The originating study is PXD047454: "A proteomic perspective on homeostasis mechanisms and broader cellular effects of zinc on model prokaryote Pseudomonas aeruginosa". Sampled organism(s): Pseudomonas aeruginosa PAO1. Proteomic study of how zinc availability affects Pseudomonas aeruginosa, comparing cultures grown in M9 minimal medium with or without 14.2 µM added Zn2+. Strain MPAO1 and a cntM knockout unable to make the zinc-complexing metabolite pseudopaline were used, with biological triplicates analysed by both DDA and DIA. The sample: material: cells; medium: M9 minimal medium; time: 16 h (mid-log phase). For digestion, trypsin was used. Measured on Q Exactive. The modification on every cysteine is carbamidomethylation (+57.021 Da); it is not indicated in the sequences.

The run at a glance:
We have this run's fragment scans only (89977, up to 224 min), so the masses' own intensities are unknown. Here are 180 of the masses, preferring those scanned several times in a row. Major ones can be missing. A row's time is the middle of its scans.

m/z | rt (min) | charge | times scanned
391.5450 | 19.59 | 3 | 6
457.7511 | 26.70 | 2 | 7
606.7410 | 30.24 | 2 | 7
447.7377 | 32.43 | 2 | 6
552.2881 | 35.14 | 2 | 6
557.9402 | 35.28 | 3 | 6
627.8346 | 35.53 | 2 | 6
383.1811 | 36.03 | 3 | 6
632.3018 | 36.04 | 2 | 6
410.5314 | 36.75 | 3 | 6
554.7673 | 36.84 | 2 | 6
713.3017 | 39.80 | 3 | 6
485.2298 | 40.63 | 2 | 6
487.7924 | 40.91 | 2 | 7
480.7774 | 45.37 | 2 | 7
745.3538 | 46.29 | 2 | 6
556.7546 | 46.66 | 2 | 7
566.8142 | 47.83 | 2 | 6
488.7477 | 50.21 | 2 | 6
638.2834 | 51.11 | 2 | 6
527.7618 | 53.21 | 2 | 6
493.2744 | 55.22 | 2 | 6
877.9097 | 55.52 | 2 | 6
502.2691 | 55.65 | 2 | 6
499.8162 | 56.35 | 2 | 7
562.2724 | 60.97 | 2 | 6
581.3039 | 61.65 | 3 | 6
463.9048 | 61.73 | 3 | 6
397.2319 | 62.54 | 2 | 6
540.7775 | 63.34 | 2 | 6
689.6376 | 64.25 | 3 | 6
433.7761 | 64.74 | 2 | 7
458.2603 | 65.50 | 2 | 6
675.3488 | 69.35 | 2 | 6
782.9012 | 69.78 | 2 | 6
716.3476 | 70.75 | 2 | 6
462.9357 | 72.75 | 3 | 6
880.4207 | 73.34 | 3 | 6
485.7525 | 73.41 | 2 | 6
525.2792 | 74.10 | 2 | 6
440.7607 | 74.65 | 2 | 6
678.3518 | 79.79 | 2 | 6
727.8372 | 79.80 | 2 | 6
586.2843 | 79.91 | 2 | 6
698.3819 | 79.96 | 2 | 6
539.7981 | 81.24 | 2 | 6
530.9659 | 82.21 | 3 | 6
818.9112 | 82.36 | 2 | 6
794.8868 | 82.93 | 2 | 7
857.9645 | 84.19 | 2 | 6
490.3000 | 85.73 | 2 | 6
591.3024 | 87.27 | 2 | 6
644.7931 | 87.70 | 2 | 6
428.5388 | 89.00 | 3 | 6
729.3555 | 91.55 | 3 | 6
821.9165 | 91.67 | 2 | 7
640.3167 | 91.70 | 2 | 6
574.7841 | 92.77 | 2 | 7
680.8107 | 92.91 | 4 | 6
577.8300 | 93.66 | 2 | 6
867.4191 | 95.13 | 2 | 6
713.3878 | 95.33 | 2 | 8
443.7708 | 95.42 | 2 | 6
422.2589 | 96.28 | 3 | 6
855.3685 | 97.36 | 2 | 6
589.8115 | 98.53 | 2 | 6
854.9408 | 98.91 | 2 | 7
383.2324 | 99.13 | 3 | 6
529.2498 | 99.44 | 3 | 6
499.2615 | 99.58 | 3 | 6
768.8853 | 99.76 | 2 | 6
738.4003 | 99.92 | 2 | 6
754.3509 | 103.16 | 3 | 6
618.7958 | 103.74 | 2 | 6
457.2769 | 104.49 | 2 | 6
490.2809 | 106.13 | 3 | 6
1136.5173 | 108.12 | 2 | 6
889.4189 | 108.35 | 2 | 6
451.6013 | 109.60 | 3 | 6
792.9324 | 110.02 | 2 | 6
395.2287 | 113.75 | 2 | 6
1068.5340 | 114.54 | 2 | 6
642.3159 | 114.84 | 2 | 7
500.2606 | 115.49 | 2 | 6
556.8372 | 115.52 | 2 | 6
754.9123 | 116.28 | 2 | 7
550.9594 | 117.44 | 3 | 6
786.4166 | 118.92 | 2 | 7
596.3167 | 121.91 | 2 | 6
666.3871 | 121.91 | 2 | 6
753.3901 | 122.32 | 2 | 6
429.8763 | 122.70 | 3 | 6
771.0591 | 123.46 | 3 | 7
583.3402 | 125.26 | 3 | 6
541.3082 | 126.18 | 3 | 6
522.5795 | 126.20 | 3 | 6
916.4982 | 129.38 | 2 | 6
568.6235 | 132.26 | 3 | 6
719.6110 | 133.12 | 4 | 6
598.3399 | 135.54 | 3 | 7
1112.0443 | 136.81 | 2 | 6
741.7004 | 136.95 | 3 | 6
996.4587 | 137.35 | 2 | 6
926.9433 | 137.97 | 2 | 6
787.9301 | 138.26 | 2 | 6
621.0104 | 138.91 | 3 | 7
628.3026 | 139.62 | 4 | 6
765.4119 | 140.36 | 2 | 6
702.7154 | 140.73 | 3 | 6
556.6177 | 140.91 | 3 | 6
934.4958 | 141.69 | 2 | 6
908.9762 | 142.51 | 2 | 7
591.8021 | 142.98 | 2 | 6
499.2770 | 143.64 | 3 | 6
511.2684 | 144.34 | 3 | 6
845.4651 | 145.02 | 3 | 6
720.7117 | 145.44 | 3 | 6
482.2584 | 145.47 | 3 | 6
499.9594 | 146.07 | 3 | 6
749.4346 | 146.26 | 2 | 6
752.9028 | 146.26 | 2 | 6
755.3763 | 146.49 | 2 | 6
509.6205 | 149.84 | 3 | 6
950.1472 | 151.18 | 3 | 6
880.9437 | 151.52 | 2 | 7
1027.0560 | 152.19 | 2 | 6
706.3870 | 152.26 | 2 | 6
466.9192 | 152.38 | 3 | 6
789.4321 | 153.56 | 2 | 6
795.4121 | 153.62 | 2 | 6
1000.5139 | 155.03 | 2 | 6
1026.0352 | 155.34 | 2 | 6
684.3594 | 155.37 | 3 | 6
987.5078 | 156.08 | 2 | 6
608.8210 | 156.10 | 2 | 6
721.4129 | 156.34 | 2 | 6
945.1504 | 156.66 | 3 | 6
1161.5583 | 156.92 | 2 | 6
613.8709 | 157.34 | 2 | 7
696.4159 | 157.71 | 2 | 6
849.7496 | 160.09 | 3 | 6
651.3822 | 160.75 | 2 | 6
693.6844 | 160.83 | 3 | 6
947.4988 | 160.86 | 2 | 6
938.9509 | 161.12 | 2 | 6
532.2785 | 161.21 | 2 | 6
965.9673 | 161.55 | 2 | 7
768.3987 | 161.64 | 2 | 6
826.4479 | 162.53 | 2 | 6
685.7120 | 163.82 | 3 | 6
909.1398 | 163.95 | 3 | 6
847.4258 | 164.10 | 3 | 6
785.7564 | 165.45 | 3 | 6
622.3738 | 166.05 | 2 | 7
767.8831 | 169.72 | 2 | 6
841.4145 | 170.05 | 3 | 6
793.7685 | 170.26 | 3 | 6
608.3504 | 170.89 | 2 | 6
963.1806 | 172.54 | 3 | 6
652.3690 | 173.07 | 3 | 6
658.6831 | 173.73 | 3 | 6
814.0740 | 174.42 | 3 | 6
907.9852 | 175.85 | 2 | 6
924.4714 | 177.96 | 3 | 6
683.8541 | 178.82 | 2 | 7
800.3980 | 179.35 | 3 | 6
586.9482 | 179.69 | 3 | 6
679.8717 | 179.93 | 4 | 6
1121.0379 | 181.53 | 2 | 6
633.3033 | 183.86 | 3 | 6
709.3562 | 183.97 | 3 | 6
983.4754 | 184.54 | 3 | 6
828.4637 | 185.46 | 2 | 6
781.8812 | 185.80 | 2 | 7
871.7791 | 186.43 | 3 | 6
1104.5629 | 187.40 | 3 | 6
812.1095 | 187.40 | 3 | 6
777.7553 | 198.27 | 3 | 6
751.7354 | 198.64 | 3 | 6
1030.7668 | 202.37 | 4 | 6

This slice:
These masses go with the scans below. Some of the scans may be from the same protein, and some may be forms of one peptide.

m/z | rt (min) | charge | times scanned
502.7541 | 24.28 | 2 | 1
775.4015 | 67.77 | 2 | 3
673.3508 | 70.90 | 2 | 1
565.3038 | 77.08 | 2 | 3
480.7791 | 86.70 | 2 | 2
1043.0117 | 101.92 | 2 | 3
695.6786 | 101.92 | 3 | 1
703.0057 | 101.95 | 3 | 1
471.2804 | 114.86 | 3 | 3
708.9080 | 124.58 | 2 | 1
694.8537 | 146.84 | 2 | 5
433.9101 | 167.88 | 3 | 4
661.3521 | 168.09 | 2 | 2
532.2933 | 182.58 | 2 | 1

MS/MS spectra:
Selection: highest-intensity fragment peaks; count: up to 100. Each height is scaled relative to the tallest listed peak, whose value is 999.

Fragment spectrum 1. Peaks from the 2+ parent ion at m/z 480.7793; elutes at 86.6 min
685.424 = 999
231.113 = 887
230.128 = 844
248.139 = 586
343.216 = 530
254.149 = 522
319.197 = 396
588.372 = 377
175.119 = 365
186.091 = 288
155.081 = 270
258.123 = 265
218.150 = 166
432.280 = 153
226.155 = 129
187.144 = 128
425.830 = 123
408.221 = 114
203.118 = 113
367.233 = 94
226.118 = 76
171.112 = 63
First choice: QFPGVITAK
ID confidence: 0.99
From: LemA family protein (PA0537, Q9I5Z9)
Fragment assignments: 155.081 (int PG), 218.150 (y2), 248.139 (a2), 254.149 (int PGV), 258.123 (b2-18), 319.197 (y3), 343.216 (y7^2), 367.233 (int PGVI), 432.280 (y4), 588.372 (y6), 685.424 (y7)

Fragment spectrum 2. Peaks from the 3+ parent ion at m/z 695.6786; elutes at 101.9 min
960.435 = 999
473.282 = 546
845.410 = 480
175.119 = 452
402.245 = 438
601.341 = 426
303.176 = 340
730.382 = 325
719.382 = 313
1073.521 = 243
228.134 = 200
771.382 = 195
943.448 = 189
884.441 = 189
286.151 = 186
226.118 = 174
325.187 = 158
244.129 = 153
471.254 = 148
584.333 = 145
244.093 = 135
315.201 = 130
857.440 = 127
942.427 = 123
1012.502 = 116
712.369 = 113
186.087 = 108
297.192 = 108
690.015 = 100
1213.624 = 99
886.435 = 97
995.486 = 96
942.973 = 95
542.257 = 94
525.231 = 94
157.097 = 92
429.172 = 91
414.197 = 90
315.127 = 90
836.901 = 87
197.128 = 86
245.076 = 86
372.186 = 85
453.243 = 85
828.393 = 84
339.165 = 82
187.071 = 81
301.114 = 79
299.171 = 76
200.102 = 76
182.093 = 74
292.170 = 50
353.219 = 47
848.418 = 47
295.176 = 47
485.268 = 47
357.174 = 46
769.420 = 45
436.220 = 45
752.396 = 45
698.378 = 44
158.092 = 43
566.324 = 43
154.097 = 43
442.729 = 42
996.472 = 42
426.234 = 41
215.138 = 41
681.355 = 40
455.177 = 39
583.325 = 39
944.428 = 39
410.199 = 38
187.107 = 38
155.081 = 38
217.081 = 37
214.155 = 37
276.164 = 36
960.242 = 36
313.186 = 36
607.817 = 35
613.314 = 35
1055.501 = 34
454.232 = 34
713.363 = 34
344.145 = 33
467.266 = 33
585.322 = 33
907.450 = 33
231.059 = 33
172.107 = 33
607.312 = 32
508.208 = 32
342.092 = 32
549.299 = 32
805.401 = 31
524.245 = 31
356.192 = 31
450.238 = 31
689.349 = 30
First choice: VGSVQLNADQLDDEQAVQR
ID confidence: 0.99
From: LemA family protein (PA0537, Q9I5Z9)
Fragment assignments: 157.097 (b2), 158.092 (y1-17), 172.107 (int QA-28), 175.119 (y1), 186.087 (int NA), 187.071 (int AD), 187.107 (int SV), 200.102 (int QA), 217.081 (int DE-28), 226.118 (b3-18), 228.134 (int VQ), 231.059 (int DD), 244.093 (int DQ), 244.129 (b3), 245.076 (int DE), 286.151 (y2-17), 299.171 (int LNA), 301.114 (int NAD), 303.176 (y2), 315.127 (int ADQ), 325.187 (b4-18), 344.145 (int LDD), 356.192 (int QLN), 357.174 (int DQL), 372.186 (int GSVQ), 402.245 (y3), 414.197 (int LNAD), 429.172 (int NADQ), 453.243 (b5-18), 454.232 (b5-17), 471.254 (b5), 473.282 (y4), 566.324 (b6-18), 584.333 (b6), 601.341 (y5), 681.355 (b7-17), 698.378 (b7), 712.369 (y6-18), 730.382 (y6), 752.396 (b8-17), 769.420 (b8), 845.410 (y7), 884.441 (b9), 942.427 (y8-18), 960.435 (y8), 995.486 (b10-17), 1012.502 (b10), 1055.501 (y9-18), 1073.521 (y9)

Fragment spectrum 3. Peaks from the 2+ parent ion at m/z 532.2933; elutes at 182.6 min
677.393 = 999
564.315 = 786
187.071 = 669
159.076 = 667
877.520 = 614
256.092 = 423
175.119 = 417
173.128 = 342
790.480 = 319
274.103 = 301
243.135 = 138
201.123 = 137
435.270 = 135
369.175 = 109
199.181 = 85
First choice: DASLLELFR
ID confidence: 0.99
From: Chemotaxis protein CheA (wspE, Q9HXT7)
Fragment assignments: 159.076 (a2), 173.128 (int SL-28), 175.119 (y1), 187.071 (b2), 201.123 (int SL), 243.135 (int LE), 256.092 (b3-18), 274.103 (b3), 369.175 (b4-18), 435.270 (y3), 564.315 (y4), 677.393 (y5), 790.480 (y6), 877.520 (y7)

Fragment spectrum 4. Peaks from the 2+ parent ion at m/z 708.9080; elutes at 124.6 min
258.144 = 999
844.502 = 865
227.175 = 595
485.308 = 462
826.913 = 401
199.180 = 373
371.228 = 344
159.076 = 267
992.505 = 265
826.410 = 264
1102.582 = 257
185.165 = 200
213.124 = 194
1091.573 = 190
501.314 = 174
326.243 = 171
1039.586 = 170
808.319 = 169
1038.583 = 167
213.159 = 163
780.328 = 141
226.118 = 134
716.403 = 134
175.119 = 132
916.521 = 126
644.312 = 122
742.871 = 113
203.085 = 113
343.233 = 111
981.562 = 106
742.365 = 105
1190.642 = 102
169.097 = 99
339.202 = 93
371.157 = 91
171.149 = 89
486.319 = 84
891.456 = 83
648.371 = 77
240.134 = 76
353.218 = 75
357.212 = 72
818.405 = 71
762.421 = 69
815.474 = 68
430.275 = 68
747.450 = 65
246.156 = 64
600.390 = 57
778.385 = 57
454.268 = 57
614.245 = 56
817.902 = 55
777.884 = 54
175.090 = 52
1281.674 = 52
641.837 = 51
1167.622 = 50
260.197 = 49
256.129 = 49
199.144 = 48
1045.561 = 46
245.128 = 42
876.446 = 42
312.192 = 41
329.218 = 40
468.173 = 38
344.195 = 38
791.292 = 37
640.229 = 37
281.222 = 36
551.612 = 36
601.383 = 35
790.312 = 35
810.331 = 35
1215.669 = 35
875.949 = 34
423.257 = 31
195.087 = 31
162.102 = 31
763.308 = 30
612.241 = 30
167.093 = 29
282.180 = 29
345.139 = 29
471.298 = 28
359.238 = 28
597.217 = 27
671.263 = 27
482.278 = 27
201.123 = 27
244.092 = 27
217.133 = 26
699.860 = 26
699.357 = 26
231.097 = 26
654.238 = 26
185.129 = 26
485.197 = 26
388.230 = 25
First choice: LLVVTENYPQLK
ID confidence: 0.99
From: LemA family protein (PA0537, Q9I5Z9)
Fragment assignments: 199.180 (a2), 227.175 (b2), 260.197 (y2), 326.243 (b3), 339.202 (int PQL), 345.139 (int TEN), 371.228 (y3-17), 485.308 (y4), 648.371 (y5), 762.421 (y6), 891.456 (y7), 992.505 (y8), 1091.573 (y9), 1190.642 (y10)
Apparently also in the isolation window: SAVIVPASDNEGHPFVAALAR, charge 3, m/z 707.71; its peaks: 159.076 (b2), 175.119 (y1), 246.156 (y2), 258.144 (b3), 359.238 (y3), 430.275 (y4), 501.314 (y5), 747.450 (y7), 844.502 (y8), 981.562 (y9), 1038.583 (y10), 1167.622 (y11), 1281.674 (y12)

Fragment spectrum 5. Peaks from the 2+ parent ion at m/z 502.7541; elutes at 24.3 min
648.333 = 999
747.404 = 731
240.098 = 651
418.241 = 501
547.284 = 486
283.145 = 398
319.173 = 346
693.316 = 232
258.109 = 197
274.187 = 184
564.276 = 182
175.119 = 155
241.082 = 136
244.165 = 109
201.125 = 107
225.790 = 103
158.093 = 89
First choice: EQVTEVSGR
ID confidence: 0.99
From: Chemotaxis protein CheA (wspE, Q9HXT7)
Fragment assignments: 158.093 (y1-17), 175.119 (y1), 201.125 (int VT), 240.098 (b2-18), 241.082 (b2-17), 258.109 (b2), 319.173 (y3), 418.241 (y4), 547.284 (y5), 648.333 (y6), 747.404 (y7)

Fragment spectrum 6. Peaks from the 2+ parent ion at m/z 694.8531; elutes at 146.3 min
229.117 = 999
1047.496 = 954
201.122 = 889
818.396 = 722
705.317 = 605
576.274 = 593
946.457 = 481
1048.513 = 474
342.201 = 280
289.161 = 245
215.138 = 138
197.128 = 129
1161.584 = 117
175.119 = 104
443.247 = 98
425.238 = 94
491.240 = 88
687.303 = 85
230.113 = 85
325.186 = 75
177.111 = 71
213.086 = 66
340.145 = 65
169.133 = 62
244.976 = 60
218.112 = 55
First choice: DLLTQLEGTENR
ID confidence: 0.99
From: LemA family protein (PA0537, Q9I5Z9)
Fragment assignments: 175.119 (y1), 197.128 (int LT-18), 201.122 (a2), 215.138 (int LT), 229.117 (b2), 230.113 (int TQ), 289.161 (y2), 342.201 (b3), 425.238 (b4-18), 443.247 (b4), 576.274 (y5), 687.303 (y6-18), 705.317 (y6), 818.396 (y7), 946.457 (y8), 1047.496 (y9)

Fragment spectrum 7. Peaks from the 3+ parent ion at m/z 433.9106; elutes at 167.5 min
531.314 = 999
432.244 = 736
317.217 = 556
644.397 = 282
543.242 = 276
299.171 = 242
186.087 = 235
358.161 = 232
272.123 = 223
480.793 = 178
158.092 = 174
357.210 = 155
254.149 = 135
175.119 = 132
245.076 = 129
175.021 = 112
First choice: NALDELIVDGIK
ID confidence: 0.99
From: Biotin carboxylase (accC, P37798)
Fragment assignments: 158.092 (a2), 186.087 (b2), 245.076 (int DE), 272.123 (int VDG), 299.171 (b3), 317.217 (y3), 358.161 (int LDE), 432.244 (y4), 531.314 (y5), 543.242 (b5), 644.397 (y6)

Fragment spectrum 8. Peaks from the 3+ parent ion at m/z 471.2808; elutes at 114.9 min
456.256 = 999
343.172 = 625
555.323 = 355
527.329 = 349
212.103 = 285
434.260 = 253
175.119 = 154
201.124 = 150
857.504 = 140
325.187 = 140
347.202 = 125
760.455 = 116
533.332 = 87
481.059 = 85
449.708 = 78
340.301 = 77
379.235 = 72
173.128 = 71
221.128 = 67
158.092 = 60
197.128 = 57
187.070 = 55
First choice: RADLVPNLVSTVK
ID confidence: 0.99
From: LemA family protein (PA0537, Q9I5Z9)
Fragment assignments: 173.128 (int TV-28), 187.070 (int AD), 197.128 (int VP), 201.124 (int TV), 212.103 (int PN), 325.187 (int PNL), 343.172 (b3), 434.260 (y4), 456.256 (b4), 527.329 (a5), 533.332 (y5), 555.323 (b5), 760.455 (y7), 857.504 (y8)

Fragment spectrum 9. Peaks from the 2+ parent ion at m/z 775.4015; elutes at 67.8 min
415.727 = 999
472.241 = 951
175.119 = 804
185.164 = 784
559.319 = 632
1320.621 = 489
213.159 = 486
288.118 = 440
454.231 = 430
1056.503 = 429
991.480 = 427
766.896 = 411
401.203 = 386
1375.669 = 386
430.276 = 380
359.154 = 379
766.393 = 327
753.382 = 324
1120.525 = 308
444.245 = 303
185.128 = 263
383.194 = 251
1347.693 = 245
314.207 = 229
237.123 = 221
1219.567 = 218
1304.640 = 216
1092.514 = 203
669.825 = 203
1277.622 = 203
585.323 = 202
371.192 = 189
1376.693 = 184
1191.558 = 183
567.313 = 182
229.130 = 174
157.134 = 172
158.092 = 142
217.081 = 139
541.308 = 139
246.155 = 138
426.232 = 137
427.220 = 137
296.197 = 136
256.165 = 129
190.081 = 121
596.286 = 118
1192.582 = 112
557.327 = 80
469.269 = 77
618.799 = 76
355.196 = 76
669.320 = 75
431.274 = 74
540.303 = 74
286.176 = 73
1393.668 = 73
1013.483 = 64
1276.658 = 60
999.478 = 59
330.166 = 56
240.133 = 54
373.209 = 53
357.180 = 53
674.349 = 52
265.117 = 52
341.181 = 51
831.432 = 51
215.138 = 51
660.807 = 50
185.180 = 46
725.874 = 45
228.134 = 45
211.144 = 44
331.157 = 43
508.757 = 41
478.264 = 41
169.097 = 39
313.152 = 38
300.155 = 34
First choice: VITYGADRDEALAR
ID confidence: 0.99
From: Biotin carboxylase (accC, P37798)
Fragment assignments: 157.134 (int AL-28), 158.092 (y1-17), 175.119 (y1), 185.128 (int AL), 185.164 (a2), 213.159 (b2), 215.138 (int IT), 229.130 (y2-17), 237.123 (int TY-28), 246.155 (y2), 256.165 (int ALA), 265.117 (int TY), 296.197 (b3-18), 314.207 (b3), 415.727 (y7^2), 430.276 (y4), 508.757 (y9^2), 541.308 (y5-18), 559.319 (y5), 596.286 (b11^2), 618.799 (y11^2), 660.807 (y12-17^2), 669.320 (y12^2), 674.349 (y6), 725.874 (y13^2), 766.393 (prec-18^2), 766.896 (prec-17^2), 991.480 (b9), 999.478 (y9-17), 1056.503 (y10-17), 1120.525 (b10), 1191.558 (b11), 1219.567 (y11-17), 1276.658 (a12), 1304.640 (b12), 1320.621 (y12-17), 1347.693 (a13), 1375.669 (b13)

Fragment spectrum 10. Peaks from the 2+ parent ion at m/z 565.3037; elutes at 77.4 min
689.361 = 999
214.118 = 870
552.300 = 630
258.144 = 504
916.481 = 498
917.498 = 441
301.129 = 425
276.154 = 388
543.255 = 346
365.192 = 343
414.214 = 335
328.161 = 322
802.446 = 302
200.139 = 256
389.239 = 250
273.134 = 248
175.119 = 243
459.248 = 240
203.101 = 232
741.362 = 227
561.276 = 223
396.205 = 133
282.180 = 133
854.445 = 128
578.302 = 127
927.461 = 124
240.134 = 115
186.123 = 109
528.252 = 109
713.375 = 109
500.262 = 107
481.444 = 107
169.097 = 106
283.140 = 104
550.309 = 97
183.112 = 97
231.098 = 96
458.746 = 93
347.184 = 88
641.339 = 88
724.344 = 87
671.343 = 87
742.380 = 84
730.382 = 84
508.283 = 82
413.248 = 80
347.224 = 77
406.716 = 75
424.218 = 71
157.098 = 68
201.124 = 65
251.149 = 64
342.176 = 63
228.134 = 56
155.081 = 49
First choice: GGVNIHYLEK
ID confidence: 0.99
From: Biotin carboxylase (accC, P37798)
Fragment assignments: 157.098 (int GV), 186.123 (a3), 200.139 (int NI-28), 214.118 (b3), 228.134 (int NI), 251.149 (int IH), 258.144 (y2-18), 273.134 (int HY-28), 276.154 (y2), 301.129 (int HY), 328.161 (b4), 365.192 (int NIH), 389.239 (y3), 414.214 (int IHY), 424.218 (b5-17), 458.746 (y7^2), 508.283 (y8^2), 528.252 (int NIHY), 543.255 (int HYLE), 550.309 (a6), 552.300 (y4), 561.276 (b6-17), 578.302 (b6), 671.343 (y5-18), 689.361 (y5), 713.375 (a7), 724.344 (b7-17), 741.362 (b7), 802.446 (y6), 854.445 (b8), 916.481 (y7)

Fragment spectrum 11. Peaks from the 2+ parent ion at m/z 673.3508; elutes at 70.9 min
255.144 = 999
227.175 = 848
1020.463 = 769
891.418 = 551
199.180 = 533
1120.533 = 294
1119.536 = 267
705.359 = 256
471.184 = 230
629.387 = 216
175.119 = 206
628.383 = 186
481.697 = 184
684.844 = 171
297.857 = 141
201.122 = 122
First choice: LLVEGESTQVDR
ID confidence: 0.90
From: Chemotaxis protein CheA (wspE, Q9HXT7)
Fragment assignments: 175.119 (y1), 199.180 (a2), 227.175 (b2), 705.359 (y6), 891.418 (y8), 1020.463 (y9), 1119.536 (y10), 1120.533 (y10 iso1)

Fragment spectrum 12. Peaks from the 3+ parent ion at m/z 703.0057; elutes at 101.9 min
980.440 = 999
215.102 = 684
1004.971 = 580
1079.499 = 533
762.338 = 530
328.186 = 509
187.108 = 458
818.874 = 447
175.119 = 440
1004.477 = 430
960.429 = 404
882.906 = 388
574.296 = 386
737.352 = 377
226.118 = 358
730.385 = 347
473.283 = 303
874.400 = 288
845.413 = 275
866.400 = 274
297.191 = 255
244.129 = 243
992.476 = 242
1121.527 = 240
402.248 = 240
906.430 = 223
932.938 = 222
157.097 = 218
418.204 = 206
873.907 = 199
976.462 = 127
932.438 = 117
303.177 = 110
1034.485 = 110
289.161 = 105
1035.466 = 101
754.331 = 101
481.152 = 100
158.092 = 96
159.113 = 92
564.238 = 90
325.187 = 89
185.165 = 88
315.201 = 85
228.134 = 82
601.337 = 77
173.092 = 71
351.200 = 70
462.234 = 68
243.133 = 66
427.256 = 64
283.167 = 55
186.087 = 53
Relative to scan 2, the neutral mass is about 21.98 Da heavier. Shared peaks include that scan's y1, y2, y3, y4, y5, y6, y7 and y8. Moved by the same mass: scan 2's b9 to 906.430, b10 to 1034.485.
First choice: VGSVQLNADQLDDEQAVQR, carrying a sodium ion in place of a proton (+21.982 Da) at an undetermined site
ID confidence: 0.90
From: LemA family protein (PA0537, Q9I5Z9)
Fragment assignments: 157.097 (b2), 158.092 (y1-17), 159.113 (int SV-28), 175.119 (y1), 186.087 (int NA), 187.108 (int SV), 226.118 (b3-18), 228.134 (int VQ), 244.129 (b3), 303.177 (y2), 325.187 (b4-18), 402.248 (y3), 473.283 (y4), 601.337 (y5), 730.385 (y6), 762.338 (y13^2), 818.874 (y14^2), 845.413 (y7), 873.907 (y15-18^2), 874.400 (y15-17^2), 882.906 (y15^2), 906.430 (b9), 932.438 (y16^2), 932.938 (y16^2 iso1), 960.429 (y8), 1004.477 (y18^2), 1004.971 (y18^2 iso1), 1034.485 (b10)

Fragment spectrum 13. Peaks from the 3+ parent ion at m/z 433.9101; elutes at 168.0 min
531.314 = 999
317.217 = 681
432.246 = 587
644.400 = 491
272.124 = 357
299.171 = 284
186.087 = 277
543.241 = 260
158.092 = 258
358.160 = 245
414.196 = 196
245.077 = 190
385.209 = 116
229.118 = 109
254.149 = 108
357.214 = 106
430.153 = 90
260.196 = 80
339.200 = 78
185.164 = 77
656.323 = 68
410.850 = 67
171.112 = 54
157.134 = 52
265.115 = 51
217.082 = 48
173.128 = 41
The same precursor as scan 7. Shared peaks include that scan's b2, b3, b5, y3, y4, y5 and y6.
First choice: NALDELIVDGIK
ID confidence: 0.99
From: Biotin carboxylase (accC, P37798)
Fragment assignments: 158.092 (a2), 171.112 (int GI), 186.087 (b2), 217.082 (int DE-28), 229.118 (int LD), 245.077 (int DE), 260.196 (y2), 272.124 (int VDG), 299.171 (b3), 317.217 (y3), 358.160 (int LDE), 385.209 (int IVDG), 414.196 (b4), 432.246 (y4), 531.314 (y5), 543.241 (b5), 644.400 (y6), 656.323 (b6)

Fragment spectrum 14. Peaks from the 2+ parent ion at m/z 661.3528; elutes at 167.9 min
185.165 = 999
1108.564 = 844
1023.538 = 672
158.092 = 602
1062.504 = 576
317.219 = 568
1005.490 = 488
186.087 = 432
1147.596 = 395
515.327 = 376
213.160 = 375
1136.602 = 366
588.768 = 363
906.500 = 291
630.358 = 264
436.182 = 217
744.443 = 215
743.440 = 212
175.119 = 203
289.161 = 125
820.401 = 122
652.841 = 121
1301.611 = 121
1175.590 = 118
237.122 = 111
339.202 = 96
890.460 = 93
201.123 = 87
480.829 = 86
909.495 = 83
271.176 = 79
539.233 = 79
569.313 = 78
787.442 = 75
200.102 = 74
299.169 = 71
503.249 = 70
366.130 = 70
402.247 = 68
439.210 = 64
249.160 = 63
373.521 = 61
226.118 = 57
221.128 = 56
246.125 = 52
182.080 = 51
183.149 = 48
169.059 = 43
Against scan 7, the neutral mass is about 21.98 Da heavier. Shared peaks include scan 7's b2, b3 and y3.
First choice: NALDELIVDGIK plus a sodium ion in place of a proton (+21.982 Da), site not determined
ID confidence: 0.90
From: Biotin carboxylase (accC, P37798)
Fragment assignments: 158.092 (a2), 169.059 (b2-17), 185.165 (int IV-28), 186.087 (b2), 213.160 (int IV), 271.176 (a3), 299.169 (b3), 317.219 (y3), 436.182 (b4), 652.841 (prec-17^2), 890.460 (b8), 1005.490 (b9), 1023.538 (y9), 1062.504 (b10), 1136.602 (y10), 1147.596 (a11), 1175.590 (b11)

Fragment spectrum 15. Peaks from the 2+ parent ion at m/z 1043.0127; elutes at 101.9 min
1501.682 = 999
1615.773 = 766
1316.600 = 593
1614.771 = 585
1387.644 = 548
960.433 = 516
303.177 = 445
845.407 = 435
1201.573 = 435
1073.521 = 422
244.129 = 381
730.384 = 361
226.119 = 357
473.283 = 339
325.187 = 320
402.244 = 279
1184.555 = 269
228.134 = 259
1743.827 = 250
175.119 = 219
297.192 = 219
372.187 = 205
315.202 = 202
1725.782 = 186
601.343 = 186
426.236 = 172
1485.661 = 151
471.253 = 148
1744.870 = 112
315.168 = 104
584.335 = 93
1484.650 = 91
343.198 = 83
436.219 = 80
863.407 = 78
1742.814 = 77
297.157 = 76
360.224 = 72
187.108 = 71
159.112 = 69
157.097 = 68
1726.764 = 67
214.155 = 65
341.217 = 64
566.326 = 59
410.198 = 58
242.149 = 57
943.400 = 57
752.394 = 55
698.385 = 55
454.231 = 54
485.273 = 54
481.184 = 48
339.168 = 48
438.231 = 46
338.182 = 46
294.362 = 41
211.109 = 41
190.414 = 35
The same neutral mass as scan 2, in a different charge state and at about the same time. The peaks in common include scan 2's y2, y3, y4, y5, y6, y7, y8 and y9.
First choice: VGSVQLNADQLDDEQAVQR
ID confidence: 0.99
From: LemA family protein (PA0537, Q9I5Z9)
Fragment assignments: 157.097 (b2), 159.112 (int SV-28), 175.119 (y1), 187.108 (int SV), 214.155 (int QL-28), 226.119 (b3-18), 228.134 (int VQ), 242.149 (int QL), 244.129 (b3), 297.157 (int SVQ-18), 303.177 (y2), 315.168 (int SVQ), 315.202 (a4), 325.187 (b4-18), 341.217 (int VQL), 343.198 (b4), 372.187 (int GSVQ), 402.244 (y3), 454.231 (b5-17), 471.253 (b5), 473.283 (y4), 566.326 (b6-18), 584.335 (b6), 601.343 (y5), 698.385 (b7), 730.384 (y6), 752.394 (b8-17), 845.407 (y7), 863.407 (y15-17^2), 943.400 (y8-17), 960.433 (y8), 1073.521 (y9), 1184.555 (y10-17), 1201.573 (y10), 1316.600 (y11), 1387.644 (y12), 1484.650 (y13-17), 1485.661 (y13-17 iso1), 1501.682 (y13), 1614.771 (y14), 1615.773 (y14 iso1), 1725.782 (y15-17), 1742.814 (y15)

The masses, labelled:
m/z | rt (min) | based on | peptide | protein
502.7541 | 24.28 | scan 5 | EQVTEVSGR | wspE
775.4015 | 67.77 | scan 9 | VITYGADRDEALAR | accC
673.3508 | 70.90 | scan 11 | LLVEGESTQVDR | wspE
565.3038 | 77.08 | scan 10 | GGVNIHYLEK | accC
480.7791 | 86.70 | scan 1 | QFPGVITAK | LemA family protein (Q9I5Z9)
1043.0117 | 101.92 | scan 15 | VGSVQLNADQLDDEQAVQR | LemA family protein (Q9I5Z9)
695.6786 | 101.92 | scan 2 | VGSVQLNADQLDDEQAVQR | LemA family protein (Q9I5Z9)
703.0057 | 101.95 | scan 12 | VGSVQLNADQLDDEQAVQR with a sodium ion in place of a proton (+21.982 Da) (unlocalised) | LemA family protein (Q9I5Z9)
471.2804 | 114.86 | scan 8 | RADLVPNLVSTVK | LemA family protein (Q9I5Z9)
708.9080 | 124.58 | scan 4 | LLVVTENYPQLK | LemA family protein (Q9I5Z9)
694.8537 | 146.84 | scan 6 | DLLTQLEGTENR | LemA family protein (Q9I5Z9)
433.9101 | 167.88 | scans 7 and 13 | NALDELIVDGIK | accC
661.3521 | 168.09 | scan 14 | NALDELIVDGIK plus a sodium ion in place of a proton (+21.982 Da), site not determined | accC
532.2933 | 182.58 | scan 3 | DASLLELFR | wspE

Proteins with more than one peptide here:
- Scans 1, 2, 4, 6, 8, 12 and 15: 5 peptides of LemA family protein (PA0537, Q9I5Z9). These scans cover residues 46-58, 78-96, 111-122, 129-140 and 161-169 of its 202 residues.
- Scans 3, 5 and 11: 3 peptides of Chemotaxis protein CheA (wspE, Q9HXT7). These scans cover residues 8-16, 328-339 and 441-449 of its 769 residues.
- Scans 7, 9, 10, 13 and 14: 3 peptides of Biotin carboxylase (accC, P37798). These scans cover residues 388-401, 404-415 and 433-442 of its 449 residues.